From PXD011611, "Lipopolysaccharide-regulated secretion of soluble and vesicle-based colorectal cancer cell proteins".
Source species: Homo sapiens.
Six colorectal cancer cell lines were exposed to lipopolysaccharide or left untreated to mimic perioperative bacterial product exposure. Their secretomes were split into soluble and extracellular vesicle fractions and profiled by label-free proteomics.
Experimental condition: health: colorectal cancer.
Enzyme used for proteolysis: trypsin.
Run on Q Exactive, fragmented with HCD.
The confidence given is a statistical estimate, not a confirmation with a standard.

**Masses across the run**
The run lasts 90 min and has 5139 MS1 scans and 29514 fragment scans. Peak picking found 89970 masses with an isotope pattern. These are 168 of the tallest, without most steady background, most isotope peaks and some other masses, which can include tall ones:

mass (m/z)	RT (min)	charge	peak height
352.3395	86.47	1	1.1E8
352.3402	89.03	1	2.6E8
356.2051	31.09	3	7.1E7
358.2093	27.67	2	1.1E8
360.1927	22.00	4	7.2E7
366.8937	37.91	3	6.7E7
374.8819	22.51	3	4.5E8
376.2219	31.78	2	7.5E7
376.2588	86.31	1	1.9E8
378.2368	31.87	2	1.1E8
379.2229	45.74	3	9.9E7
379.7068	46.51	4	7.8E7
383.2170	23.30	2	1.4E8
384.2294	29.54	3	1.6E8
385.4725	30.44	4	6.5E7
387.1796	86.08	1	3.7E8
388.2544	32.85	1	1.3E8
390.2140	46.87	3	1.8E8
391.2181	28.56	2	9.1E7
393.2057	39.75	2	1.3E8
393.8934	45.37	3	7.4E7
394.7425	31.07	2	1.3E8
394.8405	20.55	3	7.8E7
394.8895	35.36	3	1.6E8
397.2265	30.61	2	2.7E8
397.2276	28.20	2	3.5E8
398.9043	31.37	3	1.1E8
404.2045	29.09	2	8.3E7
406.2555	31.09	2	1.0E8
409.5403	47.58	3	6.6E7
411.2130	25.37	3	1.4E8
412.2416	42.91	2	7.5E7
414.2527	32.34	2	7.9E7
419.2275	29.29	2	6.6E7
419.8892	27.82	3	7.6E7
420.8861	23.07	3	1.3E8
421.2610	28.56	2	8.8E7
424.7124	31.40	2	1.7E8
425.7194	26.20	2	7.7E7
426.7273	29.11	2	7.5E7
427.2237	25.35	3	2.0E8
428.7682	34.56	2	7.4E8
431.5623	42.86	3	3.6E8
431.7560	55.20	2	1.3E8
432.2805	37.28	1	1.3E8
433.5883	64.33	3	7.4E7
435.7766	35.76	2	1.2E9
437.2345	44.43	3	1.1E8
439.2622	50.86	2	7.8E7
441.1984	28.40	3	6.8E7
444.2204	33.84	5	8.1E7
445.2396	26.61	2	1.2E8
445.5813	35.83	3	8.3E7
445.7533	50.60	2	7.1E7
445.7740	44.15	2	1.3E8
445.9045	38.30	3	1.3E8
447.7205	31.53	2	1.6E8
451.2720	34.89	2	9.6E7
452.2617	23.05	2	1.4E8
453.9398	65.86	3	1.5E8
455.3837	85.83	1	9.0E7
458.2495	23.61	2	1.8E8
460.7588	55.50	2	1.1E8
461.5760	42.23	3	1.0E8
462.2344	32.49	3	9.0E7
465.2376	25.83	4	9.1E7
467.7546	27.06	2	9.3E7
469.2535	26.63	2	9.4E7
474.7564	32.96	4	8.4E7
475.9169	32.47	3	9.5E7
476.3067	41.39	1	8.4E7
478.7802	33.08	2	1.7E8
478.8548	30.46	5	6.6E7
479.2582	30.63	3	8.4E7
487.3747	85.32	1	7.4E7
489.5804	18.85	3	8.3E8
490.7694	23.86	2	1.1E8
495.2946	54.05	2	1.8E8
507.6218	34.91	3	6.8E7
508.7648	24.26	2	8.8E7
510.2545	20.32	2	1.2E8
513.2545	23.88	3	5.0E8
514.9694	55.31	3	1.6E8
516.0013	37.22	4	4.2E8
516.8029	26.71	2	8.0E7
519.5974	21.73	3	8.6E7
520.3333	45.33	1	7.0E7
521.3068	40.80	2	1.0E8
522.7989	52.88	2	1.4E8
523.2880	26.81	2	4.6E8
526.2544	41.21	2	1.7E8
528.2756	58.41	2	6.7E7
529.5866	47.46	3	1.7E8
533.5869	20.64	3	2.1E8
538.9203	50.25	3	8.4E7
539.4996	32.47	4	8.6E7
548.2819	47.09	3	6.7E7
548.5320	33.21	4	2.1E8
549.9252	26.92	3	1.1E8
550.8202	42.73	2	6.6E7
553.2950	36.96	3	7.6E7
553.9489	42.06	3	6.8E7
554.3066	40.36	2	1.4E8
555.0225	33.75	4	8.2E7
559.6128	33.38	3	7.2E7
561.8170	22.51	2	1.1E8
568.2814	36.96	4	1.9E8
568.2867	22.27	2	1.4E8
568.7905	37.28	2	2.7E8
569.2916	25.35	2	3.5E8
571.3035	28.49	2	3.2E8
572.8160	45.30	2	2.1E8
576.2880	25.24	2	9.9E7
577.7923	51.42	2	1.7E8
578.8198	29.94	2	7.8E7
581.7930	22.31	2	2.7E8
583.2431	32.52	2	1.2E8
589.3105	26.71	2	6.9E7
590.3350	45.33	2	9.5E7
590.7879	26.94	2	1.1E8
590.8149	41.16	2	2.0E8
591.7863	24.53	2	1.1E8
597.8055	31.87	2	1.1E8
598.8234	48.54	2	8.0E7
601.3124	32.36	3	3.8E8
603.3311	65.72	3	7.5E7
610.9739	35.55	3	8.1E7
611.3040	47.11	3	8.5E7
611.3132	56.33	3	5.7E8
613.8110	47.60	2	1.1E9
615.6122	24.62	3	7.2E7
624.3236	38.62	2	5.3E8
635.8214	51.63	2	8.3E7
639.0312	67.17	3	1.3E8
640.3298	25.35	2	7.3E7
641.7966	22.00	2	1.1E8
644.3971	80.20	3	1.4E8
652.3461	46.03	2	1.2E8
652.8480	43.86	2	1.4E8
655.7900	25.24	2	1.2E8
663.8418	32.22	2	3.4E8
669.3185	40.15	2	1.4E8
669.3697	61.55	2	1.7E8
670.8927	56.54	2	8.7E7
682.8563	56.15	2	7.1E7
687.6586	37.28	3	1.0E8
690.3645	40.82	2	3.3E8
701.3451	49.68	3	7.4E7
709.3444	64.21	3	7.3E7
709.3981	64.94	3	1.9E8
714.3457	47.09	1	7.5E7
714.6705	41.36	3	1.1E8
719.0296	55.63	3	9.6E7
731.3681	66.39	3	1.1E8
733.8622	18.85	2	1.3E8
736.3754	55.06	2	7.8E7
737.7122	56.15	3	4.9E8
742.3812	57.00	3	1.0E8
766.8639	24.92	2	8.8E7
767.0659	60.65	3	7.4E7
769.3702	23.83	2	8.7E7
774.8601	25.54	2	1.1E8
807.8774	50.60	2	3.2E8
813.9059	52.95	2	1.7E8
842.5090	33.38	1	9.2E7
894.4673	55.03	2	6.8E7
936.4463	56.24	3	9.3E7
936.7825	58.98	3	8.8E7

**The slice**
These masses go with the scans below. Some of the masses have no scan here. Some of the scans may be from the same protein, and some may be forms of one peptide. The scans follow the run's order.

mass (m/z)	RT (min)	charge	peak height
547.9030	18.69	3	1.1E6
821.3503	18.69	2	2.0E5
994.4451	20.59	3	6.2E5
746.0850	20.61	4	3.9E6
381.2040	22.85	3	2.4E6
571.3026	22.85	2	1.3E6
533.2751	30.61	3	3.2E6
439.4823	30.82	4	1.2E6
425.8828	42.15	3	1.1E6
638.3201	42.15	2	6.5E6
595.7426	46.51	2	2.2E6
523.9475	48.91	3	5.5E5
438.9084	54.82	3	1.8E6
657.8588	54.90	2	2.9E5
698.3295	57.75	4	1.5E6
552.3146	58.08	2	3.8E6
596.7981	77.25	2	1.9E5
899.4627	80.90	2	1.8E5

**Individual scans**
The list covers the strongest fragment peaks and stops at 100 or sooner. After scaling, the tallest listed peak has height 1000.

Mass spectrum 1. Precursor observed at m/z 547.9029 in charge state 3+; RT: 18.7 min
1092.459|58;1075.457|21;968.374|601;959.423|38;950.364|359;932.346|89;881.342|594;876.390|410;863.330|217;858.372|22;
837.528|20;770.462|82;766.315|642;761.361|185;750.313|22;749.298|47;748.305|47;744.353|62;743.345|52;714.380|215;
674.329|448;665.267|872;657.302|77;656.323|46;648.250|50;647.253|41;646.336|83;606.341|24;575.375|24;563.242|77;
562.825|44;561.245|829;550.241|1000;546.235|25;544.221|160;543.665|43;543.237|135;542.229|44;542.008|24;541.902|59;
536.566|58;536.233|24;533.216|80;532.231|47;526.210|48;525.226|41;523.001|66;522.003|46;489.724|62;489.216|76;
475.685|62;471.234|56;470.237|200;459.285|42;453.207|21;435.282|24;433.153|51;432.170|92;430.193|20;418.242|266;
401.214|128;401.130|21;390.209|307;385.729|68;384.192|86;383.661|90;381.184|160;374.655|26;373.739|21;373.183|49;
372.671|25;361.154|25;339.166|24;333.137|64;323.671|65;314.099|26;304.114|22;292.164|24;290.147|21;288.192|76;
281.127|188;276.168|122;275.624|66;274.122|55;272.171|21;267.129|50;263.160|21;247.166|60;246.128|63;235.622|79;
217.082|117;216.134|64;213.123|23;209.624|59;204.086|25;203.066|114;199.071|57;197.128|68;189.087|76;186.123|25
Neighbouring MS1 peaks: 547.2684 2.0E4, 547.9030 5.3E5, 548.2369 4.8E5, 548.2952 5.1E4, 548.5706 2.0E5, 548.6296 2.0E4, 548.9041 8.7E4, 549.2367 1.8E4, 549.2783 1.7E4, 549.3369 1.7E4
Ranking: {"KGSQC(+57.02)LSDTDC(+57.02)NTR": "99%"}
From: Dickkopf-related protein 4 (DKK4, Q9UBT3)
What each peak is: b(2) 186.123 | internal DT-CO 189.087 | internal DT-H2O 199.071 | internal SD 203.066 | internal DT 217.082 | internal C(+57.02)L-CO 246.128 | internal C(+57.02)L 274.122 | y(4)^2+ 275.624 | y(2) 276.168 | b(5)^2+ 281.127 | internal SDT 304.114 | y(5)^2+ 333.137 | internal C(+57.02)LS 361.154 | b(7)-NH3^2+ 372.671 | y(3)-NH3 373.183 | y(6)-H2O^2+ 374.655 | b(7)^2+ 381.184 | y(6)^2+ 383.661 | b(4)-NH3 384.192 | y(3) 390.209 | b(4) 401.214 | y(7)-H2O^2+ 432.170 | internal GSQC(+57.02) 433.153 | y(8)-H2O^2+ 475.685 | b(9)^2+ 489.216 | y(4)-H2O 532.231 | y(4)-NH3 533.216 | p-H2O^3+ 541.902 | p-NH3^3+ 542.229 | b(5)-H2O 543.237 | b(5)-NH3 544.221 | y(4) 550.241 | b(5) 561.245 | a(6) 646.336 | y(5)-H2O 647.253 | b(6)-H2O 656.323 | b(6)-NH3 657.302 | y(5) 665.267 | b(6) 674.329 | b(7)-H2O 743.345 | y(6)-H2O 748.305 | b(7) 761.361 | y(6) 766.315 | b(8)-H2O 858.372 | y(7)-H2O 863.330 | b(8) 876.390 | y(7) 881.342 | y(8)-H2O 950.364 | b(9)-H2O 959.423 | y(8) 968.374 | b(10) 1092.459

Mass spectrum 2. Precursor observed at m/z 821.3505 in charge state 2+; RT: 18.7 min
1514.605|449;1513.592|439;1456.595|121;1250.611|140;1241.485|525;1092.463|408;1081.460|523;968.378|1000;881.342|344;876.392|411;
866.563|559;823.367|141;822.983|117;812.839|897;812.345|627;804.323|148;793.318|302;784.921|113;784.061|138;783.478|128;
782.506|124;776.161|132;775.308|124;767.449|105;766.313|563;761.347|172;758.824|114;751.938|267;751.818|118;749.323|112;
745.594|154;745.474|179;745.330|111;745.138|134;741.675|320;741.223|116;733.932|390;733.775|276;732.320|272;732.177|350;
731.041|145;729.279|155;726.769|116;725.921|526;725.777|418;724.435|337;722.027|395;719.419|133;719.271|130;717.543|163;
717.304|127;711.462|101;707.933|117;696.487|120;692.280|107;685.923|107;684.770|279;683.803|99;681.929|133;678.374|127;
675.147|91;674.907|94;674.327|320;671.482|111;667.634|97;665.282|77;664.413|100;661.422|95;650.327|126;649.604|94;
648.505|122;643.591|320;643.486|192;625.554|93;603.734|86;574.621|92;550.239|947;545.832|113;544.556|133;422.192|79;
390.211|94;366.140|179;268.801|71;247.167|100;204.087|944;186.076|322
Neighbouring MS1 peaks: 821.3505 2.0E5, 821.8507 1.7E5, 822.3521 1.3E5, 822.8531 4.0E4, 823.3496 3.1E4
The same neutral mass as scan 1, at another charge and at about the same time. Shared peaks include scan 1's b(7), b(8), b(10), y(3), y(4), y(6), y(7) and y(8).
Ranking: {"KGSQC(+57.02)LSDTDC(+57.02)NTR": "99%"}
From: Dickkopf-related protein 4 (DKK4, Q9UBT3)
What each peak is: y(3) 390.211 | y(4) 550.239 | b(6) 674.327 | b(13)-NH3^2+ 725.777 | b(7) 761.347 | y(6) 766.313 | p-H2O^2+ 812.345 | p-NH3^2+ 812.839 | b(8) 876.392 | y(7) 881.342 | y(8) 968.378 | y(9) 1081.460 | b(10) 1092.463 | y(10) 1241.485 | y(12) 1456.595 | y(13) 1513.592 | y(13) isotope 1514.605

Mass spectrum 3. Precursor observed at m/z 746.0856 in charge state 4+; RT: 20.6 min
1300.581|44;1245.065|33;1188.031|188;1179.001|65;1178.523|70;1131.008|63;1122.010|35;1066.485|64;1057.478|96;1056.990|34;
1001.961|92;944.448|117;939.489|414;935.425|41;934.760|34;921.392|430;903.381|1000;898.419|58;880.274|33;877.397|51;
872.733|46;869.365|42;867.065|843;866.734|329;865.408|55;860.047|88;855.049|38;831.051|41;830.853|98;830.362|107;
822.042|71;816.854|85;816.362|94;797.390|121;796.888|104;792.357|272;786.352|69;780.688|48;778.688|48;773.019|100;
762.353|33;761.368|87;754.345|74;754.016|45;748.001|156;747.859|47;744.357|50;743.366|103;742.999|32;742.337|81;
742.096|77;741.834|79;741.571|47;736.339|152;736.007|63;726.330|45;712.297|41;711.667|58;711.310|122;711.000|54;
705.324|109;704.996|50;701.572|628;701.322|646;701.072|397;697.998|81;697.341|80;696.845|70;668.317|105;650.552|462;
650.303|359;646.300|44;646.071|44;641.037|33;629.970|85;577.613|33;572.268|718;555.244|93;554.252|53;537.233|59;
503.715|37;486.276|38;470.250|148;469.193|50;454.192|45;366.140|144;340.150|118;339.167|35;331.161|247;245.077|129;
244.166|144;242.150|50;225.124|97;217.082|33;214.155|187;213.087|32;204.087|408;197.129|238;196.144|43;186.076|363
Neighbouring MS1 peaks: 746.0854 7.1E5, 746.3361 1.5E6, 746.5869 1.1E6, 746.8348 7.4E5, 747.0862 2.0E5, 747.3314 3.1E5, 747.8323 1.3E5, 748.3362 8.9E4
Ranking: {"QLDEQDGTHAEGTTGHPVQENQPK with O-linked sugar of composition HexNAc1Hex1 (+365.132 Da) (unlocalised)": "90%"}
From: Dickkopf-related protein 4 (DKK4, Q9UBT3)
What each peak is: HexNAc-H2O oxonium 186.076 | HexNAc oxonium 204.087 | a(2) 214.155 | b(2)-NH3 225.124 | b(2) 242.150 | y(2) 244.166 | b(3)-H2O 339.167 | b(3)-NH3 340.150 | HexHexNAc oxonium 366.140 | b(4)-NH3 469.193 | y(8)^2+ 470.250 | b(9)-H2O^2+ 503.715 | y(18)^3+ 629.970 | y(19)^3+ 668.317 | y(13)^2+ 696.845 | y(13)^2+ isotope 697.341 | y(20)^3+ 711.000 | y(6) 743.366 | y(21)^3+ 754.016 | y(21)^3+ isotope 754.345 | y(14)^2+ 761.368 | y(22)^3+ 792.357 | y(15)^2+ 796.888 | y(15)^2+ isotope 797.390 | b(16)-H2O^2+ 830.362 | b(16)-NH3^2+ 830.853 | y(16)^2+ 865.408 | b(8)-H2O 869.365 | Y0^3+ 872.733 | y(8) 939.489 | y(18)^2+ 944.448 | y(19)^2+ 1001.961 | y(20)-H2O^2+ 1056.990 | y(20)-NH3^2+ 1057.478 | y(21)-NH3^2+ 1122.010 | b(22)-NH3^2+ 1178.523 | y(22)^2+ 1188.031

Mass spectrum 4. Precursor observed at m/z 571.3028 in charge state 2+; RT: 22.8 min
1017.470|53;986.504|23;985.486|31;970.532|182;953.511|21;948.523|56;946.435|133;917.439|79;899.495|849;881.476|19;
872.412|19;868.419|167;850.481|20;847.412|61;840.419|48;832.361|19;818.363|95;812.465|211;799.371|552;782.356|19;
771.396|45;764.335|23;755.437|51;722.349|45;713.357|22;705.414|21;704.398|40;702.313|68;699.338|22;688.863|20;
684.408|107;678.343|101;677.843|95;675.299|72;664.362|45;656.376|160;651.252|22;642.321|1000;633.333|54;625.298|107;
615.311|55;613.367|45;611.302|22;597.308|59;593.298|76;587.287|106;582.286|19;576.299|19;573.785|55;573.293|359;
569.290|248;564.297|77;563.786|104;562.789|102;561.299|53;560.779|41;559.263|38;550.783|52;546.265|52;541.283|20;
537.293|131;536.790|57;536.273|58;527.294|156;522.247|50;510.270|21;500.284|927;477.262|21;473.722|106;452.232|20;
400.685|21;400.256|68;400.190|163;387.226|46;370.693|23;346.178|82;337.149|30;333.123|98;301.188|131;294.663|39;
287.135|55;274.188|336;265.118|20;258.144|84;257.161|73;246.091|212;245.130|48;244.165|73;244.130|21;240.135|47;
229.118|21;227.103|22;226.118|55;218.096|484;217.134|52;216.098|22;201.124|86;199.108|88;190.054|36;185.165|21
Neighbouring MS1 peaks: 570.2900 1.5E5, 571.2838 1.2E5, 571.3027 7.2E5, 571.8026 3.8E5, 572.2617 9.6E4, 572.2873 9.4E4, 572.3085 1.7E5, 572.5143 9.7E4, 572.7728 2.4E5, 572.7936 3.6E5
Ranking: {"RLAADDPEVR": "99%"}
From: Ephrin-A1 (EFNA1, P20827)
What each peak is: y(2)-NH3 257.161 | y(2) 274.188 | y(4) 500.284 | b(5)-NH3 510.270 | b(5) 527.294 | p-NH3^2+ 562.789 | y(5) 615.311 | b(6)-NH3 625.298 | b(6) 642.321 | b(7)-NH3 722.349 | a(8) 840.419 | b(8) 868.419 | y(8) 872.412

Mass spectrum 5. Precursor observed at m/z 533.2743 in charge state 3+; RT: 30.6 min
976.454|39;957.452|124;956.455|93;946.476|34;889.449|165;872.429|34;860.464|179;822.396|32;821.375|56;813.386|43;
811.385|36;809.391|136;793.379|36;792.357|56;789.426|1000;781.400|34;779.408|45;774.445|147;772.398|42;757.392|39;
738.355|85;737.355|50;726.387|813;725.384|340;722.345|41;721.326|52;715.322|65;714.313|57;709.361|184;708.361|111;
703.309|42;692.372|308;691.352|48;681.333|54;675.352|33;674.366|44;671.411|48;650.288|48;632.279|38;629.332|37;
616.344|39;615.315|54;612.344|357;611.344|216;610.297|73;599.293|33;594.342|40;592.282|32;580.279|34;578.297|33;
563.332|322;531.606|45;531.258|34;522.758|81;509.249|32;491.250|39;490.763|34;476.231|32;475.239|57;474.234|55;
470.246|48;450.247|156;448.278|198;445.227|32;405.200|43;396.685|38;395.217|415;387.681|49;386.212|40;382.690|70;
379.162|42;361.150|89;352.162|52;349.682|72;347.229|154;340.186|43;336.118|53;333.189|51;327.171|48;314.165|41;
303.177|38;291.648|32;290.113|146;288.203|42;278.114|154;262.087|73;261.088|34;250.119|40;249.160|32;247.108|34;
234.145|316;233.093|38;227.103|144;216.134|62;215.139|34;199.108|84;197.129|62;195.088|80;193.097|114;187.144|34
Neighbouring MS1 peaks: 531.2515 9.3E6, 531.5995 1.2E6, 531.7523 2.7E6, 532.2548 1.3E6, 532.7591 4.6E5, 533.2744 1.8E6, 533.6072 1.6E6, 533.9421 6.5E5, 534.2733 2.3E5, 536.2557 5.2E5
Ranking: {"GHKDTAQAPEIFQR": "99%"}
From: Dickkopf-related protein 4 (DKK4, Q9UBT3)
What each peak is: b(2) 195.088 | y(2) 303.177 | internal PEI 340.186 | y(6)-H2O^2+ 386.212 | y(6)^2+ 395.217 | b(8)-NH3^2+ 396.685 | b(8)^2+ 405.200 | y(3) 450.247 | y(4) 563.332 | b(6)-H2O 592.282 | b(6) 610.297 | internal PEIFQ 615.315 | y(5)-H2O 674.366 | y(5)-NH3 675.352 | y(5) 692.372 | b(7)-NH3 721.326 | b(7) 738.355 | y(6)-NH3 772.398 | a(8) 781.400 | y(6) 789.426 | b(8) 809.391 | y(7) 860.464

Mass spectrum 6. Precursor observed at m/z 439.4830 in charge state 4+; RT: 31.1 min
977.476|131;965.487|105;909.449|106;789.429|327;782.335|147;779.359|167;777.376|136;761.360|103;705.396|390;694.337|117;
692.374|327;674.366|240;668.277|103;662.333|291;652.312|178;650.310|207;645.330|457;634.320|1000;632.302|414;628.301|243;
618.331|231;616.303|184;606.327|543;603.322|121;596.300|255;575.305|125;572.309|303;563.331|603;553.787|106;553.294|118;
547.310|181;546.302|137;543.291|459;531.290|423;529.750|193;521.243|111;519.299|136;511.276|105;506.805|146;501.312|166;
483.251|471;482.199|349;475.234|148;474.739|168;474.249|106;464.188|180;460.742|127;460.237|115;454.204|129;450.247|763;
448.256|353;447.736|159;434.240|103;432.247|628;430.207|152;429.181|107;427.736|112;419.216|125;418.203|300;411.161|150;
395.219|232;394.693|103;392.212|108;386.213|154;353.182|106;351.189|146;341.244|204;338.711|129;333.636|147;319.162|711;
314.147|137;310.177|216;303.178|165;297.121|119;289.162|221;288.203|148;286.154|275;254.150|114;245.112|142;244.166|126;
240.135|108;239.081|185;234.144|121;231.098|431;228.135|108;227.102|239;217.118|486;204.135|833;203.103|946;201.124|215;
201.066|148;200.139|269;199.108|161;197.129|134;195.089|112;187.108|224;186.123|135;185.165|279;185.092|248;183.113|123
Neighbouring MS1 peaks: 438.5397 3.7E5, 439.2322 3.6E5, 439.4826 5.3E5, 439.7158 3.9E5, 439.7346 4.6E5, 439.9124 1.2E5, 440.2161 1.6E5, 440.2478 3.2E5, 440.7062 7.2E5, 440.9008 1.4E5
Ranking: {"RGHKDTAQAPEIFQR with an M+1 precursor": "99%"}
From: Dickkopf-related protein 4 (DKK4, Q9UBT3)
What each peak is: y(2)-NH3 286.154 | y(2) 303.178 | b(3) 351.189 | y(6)-H2O^2+ 386.213 | y(6)^2+ 395.219 | b(8)^2+ 447.736 | y(3) 450.247 | b(9)-H2O^2+ 474.249 | b(9)-NH3^2+ 474.739 | b(9)^2+ 483.251 | y(4)-NH3 546.302 | y(4)-NH3 isotope 547.310 | y(4) 563.331 | b(11)^2+ 596.300 | y(5)-H2O 674.366 | y(5) 692.374 | y(6) 789.429 | b(9) 965.487

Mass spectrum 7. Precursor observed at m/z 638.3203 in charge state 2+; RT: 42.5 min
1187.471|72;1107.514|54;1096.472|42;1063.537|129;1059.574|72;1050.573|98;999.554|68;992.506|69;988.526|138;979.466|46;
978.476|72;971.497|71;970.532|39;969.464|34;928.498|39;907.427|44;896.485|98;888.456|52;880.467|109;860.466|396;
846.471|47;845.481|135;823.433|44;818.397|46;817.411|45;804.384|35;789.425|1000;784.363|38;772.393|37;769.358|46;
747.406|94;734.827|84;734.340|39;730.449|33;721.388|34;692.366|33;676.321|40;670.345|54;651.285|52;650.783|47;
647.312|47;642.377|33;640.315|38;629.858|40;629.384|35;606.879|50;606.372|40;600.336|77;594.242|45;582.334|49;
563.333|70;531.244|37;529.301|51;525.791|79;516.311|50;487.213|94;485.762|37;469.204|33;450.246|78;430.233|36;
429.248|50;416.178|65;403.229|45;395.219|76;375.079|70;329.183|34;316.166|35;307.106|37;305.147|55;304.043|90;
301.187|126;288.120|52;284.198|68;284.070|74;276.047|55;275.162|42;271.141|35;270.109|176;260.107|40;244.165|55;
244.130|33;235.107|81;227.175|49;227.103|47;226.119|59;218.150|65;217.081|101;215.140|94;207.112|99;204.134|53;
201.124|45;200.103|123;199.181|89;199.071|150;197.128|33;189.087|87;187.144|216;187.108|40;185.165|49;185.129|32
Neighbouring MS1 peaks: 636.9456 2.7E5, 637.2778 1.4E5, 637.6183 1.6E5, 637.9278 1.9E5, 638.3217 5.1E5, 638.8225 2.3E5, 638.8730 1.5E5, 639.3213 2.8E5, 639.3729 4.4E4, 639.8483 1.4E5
Compared with scan 5, the neutral mass is about 322.18 Da lighter. The peaks in common include that scan's y(3), y(4), y(5), y(6), y(6)^2+ and y(7). Shifted by that mass: that scan's b(6) to 288.120 (b(3) here), b(7) to 416.178 (b(4) here), b(8) to 487.213 (b(5) here).
Ranking: {"DTAQAPEIFQR": "99%"}
From: Dickkopf-related protein 4 (DKK4, Q9UBT3)
What each peak is: a(2) 189.087 | b(2)-H2O 199.071 | b(2) 217.081 | b(3)-H2O 270.109 | internal AQA 271.141 | b(3) 288.120 | y(6)^2+ 395.219 | b(4) 416.178 | y(3) 450.246 | b(5)-H2O 469.204 | y(8)-H2O^2+ 485.762 | b(5) 487.213 | y(4) 563.333 | y(5) 692.366 | y(6)-NH3 772.393 | y(6) 789.425 | y(7) 860.466 | y(8)-NH3 971.497 | y(8) 988.526 | y(9) 1059.574

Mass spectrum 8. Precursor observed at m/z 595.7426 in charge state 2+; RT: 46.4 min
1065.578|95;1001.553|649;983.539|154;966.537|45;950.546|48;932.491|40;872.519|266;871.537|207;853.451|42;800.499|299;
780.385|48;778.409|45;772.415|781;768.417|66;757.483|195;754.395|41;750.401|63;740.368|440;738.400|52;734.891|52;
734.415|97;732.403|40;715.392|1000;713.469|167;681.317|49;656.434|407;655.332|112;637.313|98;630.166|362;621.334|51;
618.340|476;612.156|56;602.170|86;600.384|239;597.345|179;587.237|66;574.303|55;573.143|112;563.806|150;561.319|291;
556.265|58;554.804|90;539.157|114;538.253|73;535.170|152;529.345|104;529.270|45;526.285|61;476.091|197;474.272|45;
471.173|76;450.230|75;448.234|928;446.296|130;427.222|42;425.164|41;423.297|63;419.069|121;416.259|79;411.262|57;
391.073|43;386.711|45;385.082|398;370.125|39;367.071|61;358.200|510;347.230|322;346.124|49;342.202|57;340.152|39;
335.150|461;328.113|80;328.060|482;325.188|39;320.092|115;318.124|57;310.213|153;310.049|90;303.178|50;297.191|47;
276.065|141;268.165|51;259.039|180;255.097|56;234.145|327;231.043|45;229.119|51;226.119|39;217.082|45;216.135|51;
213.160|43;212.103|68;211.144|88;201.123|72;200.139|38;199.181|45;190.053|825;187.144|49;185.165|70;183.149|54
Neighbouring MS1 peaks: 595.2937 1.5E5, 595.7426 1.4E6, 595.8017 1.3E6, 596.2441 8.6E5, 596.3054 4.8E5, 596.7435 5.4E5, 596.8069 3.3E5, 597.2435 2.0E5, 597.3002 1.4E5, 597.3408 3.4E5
Ranking: {"C(+39.99)DC(+57.02)GPGLLC(+57.02)R": "75%"}
From: Dickkopf-related protein 4 (DKK4, Q9UBT3), if the peptide is right
What each peak is: internal GPG 212.103 | a(2) 231.043 | b(2) 259.039 | internal PGL 268.165 | y(2)-NH3 318.124 | internal GPGL 325.188 | y(2) 335.150 | y(6)^2+ 358.200 | y(7)^2+ 386.711 | a(3) 391.073 | b(3) 419.069 | y(3) 448.234 | b(4) 476.091 | y(4) 561.319 | b(5) 573.143 | a(6) 602.170 | b(6)-H2O 612.156 | y(5) 618.340 | b(6) 630.166 | y(6) 715.392 | y(7) 772.415

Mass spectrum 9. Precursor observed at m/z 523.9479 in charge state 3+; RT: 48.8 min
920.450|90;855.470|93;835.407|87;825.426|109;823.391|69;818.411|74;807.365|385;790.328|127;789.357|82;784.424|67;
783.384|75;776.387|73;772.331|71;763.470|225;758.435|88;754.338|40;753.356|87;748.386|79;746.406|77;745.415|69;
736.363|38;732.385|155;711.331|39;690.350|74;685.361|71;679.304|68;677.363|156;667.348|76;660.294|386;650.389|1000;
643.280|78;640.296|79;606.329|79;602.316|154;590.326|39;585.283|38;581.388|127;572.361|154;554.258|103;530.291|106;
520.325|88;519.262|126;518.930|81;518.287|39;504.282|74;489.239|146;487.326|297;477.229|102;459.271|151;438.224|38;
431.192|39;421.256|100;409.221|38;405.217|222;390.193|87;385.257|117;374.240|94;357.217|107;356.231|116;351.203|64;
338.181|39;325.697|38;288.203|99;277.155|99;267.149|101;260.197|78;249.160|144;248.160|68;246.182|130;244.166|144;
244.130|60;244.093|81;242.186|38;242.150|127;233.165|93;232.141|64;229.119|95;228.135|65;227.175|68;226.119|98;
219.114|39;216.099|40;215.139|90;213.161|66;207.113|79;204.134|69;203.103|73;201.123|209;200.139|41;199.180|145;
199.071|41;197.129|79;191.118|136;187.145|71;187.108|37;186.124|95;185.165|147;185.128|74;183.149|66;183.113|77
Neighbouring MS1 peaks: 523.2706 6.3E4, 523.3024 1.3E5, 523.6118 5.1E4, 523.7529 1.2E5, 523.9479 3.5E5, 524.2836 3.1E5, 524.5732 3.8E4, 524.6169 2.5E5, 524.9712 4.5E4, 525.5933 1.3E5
Ranking: {"GADKSSNFLYLQVK": "99%"}
From: Protein HTATIP2 (HTATIP2, Q9BUP3)
What each peak is: a(3) 216.099 | b(3) 244.093 | y(4)^2+ 244.166 | y(2) 246.182 | y(5)^2+ 325.697 | y(3)-H2O 356.231 | y(3)-NH3 357.217 | y(3) 374.240 | internal YLQ 405.217 | y(4) 487.326 | y(8)-NH3^2+ 504.282 | y(5) 650.389 | b(7) 660.294 | y(13)-NH3^2+ 748.386 | y(6) 763.470 | b(8)-H2O 789.357 | b(8) 807.365 | b(9) 920.450

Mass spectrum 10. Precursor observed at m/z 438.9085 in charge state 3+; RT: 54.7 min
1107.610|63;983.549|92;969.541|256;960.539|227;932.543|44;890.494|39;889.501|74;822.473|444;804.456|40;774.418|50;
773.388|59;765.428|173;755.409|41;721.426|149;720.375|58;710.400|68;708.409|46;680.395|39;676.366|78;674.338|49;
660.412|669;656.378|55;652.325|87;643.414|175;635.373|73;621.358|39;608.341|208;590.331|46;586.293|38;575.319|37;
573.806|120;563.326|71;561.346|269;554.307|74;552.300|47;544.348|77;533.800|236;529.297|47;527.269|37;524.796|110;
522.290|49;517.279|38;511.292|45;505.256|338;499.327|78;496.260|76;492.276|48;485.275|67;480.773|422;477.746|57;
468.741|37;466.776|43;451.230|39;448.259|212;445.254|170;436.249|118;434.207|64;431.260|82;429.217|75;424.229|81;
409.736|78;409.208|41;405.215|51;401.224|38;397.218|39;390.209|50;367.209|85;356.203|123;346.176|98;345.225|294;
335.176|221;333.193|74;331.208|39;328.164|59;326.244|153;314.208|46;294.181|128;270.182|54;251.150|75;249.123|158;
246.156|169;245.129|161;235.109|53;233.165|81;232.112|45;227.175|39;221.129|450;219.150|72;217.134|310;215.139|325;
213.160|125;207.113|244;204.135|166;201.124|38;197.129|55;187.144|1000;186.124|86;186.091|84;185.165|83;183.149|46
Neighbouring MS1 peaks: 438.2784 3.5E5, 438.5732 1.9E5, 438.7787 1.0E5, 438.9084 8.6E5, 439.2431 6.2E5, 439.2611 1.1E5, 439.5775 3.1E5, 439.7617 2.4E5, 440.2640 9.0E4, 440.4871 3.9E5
Ranking: {"FTPFTLGKEFK": "99%"}
From: Ephrin-A1 (EFNA1, P20827)
What each peak is: a(2) 221.129 | b(2) 249.123 | y(2) 294.181 | b(3)-H2O 328.164 | b(3) 346.176 | y(9)^3+ 356.203 | y(3)-H2O 405.215 | y(8)^2+ 485.275 | y(9)-H2O^2+ 524.796 | y(9)^2+ 533.800 | y(10)-H2O^2+ 575.319 | y(5)-H2O 590.331 | y(5) 608.341 | y(6) 721.426 | y(7)-H2O 804.456 | y(7) 822.473 | y(8) 969.541
Likely co-fragmented peptide: LGVLYWK, charge 2, m/z 439.76; its peaks: b(3) 270.182 | y(2) 333.193 | y(3) 496.260 | y(5) 708.409 | y(6) 765.428

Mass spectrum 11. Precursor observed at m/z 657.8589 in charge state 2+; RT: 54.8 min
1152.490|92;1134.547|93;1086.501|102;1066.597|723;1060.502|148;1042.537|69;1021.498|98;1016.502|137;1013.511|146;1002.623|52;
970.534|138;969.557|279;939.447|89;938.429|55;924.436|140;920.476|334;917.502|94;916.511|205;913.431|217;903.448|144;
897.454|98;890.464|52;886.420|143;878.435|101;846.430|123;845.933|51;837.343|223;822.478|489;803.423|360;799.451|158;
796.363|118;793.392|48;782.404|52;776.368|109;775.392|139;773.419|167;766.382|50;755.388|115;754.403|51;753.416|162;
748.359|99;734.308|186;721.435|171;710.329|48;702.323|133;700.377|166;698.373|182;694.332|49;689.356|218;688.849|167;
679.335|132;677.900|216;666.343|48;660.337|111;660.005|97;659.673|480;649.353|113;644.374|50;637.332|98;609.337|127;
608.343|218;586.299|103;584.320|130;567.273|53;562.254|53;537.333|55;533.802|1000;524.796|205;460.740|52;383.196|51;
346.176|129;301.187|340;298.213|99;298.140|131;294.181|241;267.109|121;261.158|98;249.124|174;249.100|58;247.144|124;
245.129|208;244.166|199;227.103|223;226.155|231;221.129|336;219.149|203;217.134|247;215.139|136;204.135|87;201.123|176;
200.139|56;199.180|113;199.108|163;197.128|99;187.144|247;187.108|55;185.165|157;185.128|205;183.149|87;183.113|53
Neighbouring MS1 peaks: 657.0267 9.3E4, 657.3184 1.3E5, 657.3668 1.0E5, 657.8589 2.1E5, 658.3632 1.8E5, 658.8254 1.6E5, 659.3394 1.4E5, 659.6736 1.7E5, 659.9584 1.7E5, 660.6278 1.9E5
The same neutral mass as scan 10, in a different charge state and at about the same time. The peaks in common include scan 10's b(2), b(3), y(2), y(5), y(6), y(7), y(8) and y(9)^2+.
Ranking: {"FTPFTLGKEFK": "99%"}
From: Ephrin-A1 (EFNA1, P20827)
What each peak is: a(2) 221.129 | b(2) 249.124 | y(2) 294.181 | b(3) 346.176 | y(9)-H2O^2+ 524.796 | y(9)^2+ 533.802 | y(10)^2+ 584.320 | y(5) 608.343 | internal PFTLGK 644.374 | p-NH3^2+ 649.353 | b(6)-H2O 689.356 | y(6) 721.435 | y(7) 822.478 | y(8) 969.557 | y(9) 1066.597

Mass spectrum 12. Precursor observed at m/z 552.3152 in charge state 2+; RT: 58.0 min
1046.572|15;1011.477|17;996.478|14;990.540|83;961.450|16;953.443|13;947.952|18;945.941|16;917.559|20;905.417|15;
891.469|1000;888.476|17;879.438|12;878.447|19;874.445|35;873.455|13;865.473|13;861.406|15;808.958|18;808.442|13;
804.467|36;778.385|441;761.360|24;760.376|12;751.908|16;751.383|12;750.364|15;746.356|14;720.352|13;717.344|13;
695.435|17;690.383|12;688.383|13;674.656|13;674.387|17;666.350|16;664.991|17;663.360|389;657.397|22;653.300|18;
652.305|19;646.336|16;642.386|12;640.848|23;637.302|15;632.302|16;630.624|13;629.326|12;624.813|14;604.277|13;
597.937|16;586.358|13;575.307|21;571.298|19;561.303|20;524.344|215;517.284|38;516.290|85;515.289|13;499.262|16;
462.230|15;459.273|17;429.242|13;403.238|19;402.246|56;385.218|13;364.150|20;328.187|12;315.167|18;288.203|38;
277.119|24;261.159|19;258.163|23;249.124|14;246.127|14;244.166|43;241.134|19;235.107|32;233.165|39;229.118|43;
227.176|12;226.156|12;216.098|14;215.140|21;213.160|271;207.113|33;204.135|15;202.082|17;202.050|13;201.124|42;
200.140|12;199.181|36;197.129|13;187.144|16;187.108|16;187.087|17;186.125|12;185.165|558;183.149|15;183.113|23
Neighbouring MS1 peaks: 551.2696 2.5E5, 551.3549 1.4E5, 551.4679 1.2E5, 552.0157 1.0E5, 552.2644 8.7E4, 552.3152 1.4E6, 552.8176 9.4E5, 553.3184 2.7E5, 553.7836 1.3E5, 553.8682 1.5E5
Ranking: {"LVLDFNNIR": "99%"}
From: Dickkopf-related protein 4 (DKK4, Q9UBT3)
What each peak is: a(2) 185.165 | internal LD-CO 201.124 | b(2) 213.160 | internal LD 229.118 | y(2) 288.203 | internal VLD 328.187 | y(3)-NH3 385.218 | y(3) 402.246 | y(4)-NH3 499.262 | y(4) 516.290 | y(5)-NH3 646.336 | y(5) 663.360 | y(6)-H2O 760.376 | y(6)-NH3 761.360 | y(6) 778.385 | y(7)-H2O 873.455 | y(7)-NH3 874.445 | y(7) 891.469 | y(8) 990.540

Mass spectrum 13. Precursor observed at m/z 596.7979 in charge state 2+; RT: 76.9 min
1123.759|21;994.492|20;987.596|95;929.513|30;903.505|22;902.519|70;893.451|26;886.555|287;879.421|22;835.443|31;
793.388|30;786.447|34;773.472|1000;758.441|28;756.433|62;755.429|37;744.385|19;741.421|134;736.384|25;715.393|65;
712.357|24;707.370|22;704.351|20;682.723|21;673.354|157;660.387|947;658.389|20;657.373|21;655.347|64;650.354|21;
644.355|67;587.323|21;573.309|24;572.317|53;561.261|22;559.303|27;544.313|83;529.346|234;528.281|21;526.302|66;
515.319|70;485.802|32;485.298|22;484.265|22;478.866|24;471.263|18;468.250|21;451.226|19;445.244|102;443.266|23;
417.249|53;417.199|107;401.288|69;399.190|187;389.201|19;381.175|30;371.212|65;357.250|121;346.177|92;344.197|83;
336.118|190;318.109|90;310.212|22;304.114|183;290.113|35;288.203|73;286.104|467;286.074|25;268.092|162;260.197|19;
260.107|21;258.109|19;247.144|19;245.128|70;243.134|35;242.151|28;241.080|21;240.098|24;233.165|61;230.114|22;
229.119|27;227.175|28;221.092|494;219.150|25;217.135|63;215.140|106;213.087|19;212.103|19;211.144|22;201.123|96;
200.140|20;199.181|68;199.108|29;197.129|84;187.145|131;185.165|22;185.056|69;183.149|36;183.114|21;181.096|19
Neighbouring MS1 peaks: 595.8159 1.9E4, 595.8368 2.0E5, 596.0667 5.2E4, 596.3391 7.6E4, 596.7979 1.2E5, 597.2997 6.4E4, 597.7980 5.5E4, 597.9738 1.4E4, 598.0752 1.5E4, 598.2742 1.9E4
Ranking: {"TPFVVEIADW(+15.99)": "90%"}
From: Peptidyl-prolyl cis-trans isomerase C (PPIC, P45877)
What each peak is: b(2)-H2O 181.096 | b(2) 199.108 | y(1) 221.092 | y(2)-H2O 318.109 | y(2) 336.118 | b(3) 346.177 | a(4) 417.249 | b(4) 445.244 | b(5)-H2O 526.302 | b(5) 544.313 | b(6)-H2O 655.347 | b(6) 673.354 | a(7) 758.441 | b(7) 786.447 | y(8) 994.492

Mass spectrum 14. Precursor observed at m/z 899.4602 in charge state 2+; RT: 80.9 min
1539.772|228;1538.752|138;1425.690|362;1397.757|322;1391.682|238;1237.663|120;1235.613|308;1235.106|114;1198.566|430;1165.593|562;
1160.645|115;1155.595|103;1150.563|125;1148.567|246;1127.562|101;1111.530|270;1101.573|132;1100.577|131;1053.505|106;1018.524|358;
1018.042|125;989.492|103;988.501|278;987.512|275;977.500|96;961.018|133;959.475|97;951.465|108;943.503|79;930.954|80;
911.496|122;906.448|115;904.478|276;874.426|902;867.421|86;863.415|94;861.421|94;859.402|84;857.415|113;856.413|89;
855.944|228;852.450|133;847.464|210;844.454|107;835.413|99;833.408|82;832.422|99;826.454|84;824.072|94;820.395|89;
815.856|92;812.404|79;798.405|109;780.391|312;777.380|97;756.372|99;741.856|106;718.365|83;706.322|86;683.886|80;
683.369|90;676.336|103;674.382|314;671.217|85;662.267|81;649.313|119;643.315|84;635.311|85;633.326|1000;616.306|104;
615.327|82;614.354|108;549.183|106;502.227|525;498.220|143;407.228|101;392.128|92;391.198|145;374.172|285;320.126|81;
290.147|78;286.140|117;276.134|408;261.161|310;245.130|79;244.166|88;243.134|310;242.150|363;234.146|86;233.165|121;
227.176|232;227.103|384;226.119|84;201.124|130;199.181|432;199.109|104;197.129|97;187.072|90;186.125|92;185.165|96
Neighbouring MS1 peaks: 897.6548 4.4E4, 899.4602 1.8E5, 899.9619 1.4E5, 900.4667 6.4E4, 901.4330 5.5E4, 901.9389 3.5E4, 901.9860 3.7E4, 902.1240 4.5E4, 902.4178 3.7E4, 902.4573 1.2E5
Ranking: {"LTGKDVNFE(+14.02)FPEFQL": "35%"}
From: Small ribosomal subunit protein eS7 (RPS7, P62081), if the peptide is right
What each peak is: b(2)-H2O 197.129 | y(2)-H2O 242.150 | y(2)-NH3 243.134 | a(3) 244.166 | internal FPE 374.172 | y(3) 407.228 | internal PEFQ 502.227 | b(6) 614.354 | y(5)-NH3 616.306 | y(5) 633.326 | y(6) 780.391 | b(9) 1018.524 | y(8)-NH3 1053.505 | b(10)-NH3 1148.567 | b(10) 1165.593 | b(12) 1391.682 | b(13) 1538.752

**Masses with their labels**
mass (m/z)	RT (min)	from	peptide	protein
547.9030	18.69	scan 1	KGSQC(+57.02)LSDTDC(+57.02)NTR	DKK4
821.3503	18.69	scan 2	KGSQC(+57.02)LSDTDC(+57.02)NTR	DKK4
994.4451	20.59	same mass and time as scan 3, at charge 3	QLDEQDGTHAEGTTGHPVQENQPK plus O-linked sugar of composition HexNAc1Hex1 (+365.132 Da), site not determined	DKK4
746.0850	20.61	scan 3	QLDEQDGTHAEGTTGHPVQENQPK with O-linked sugar of composition HexNAc1Hex1 (+365.132 Da); the site is not settled	DKK4
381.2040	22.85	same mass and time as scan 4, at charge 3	RLAADDPEVR	EFNA1
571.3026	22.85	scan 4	RLAADDPEVR	EFNA1
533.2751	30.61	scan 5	GHKDTAQAPEIFQR	DKK4
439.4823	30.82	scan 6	RGHKDTAQAPEIFQR with an M+1 precursor	DKK4
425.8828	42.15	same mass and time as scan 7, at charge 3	DTAQAPEIFQR	DKK4
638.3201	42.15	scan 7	DTAQAPEIFQR	DKK4
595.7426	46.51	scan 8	C(+39.99)DC(+57.02)GPGLLC(+57.02)R (uncertain)	DKK4, if the peptide is right
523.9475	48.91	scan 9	GADKSSNFLYLQVK	HTATIP2
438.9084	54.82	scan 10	FTPFTLGKEFK	EFNA1
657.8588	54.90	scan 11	FTPFTLGKEFK	EFNA1
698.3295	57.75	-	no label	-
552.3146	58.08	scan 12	LVLDFNNIR	DKK4
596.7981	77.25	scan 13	TPFVVEIADW(+15.99)	PPIC
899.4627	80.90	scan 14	LTGKDVNFE(+14.02)FPEFQL (only a guess)	RPS7, if the peptide is right

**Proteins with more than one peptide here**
- Scans 1, 2, 3, 5, 6, 7 and 12: 6 peptides of Dickkopf-related protein 4 (DKK4, Q9UBT3). These scans cover residues 19-27, 37-50, 103-126 and 179-193 of its 224 residues. Scan 8 may belong here too.
- Scans 4, 10 and 11: 2 peptides of Ephrin-A1 (EFNA1, P20827). These scans cover residues 111-121 and 165-174 of its 205 residues.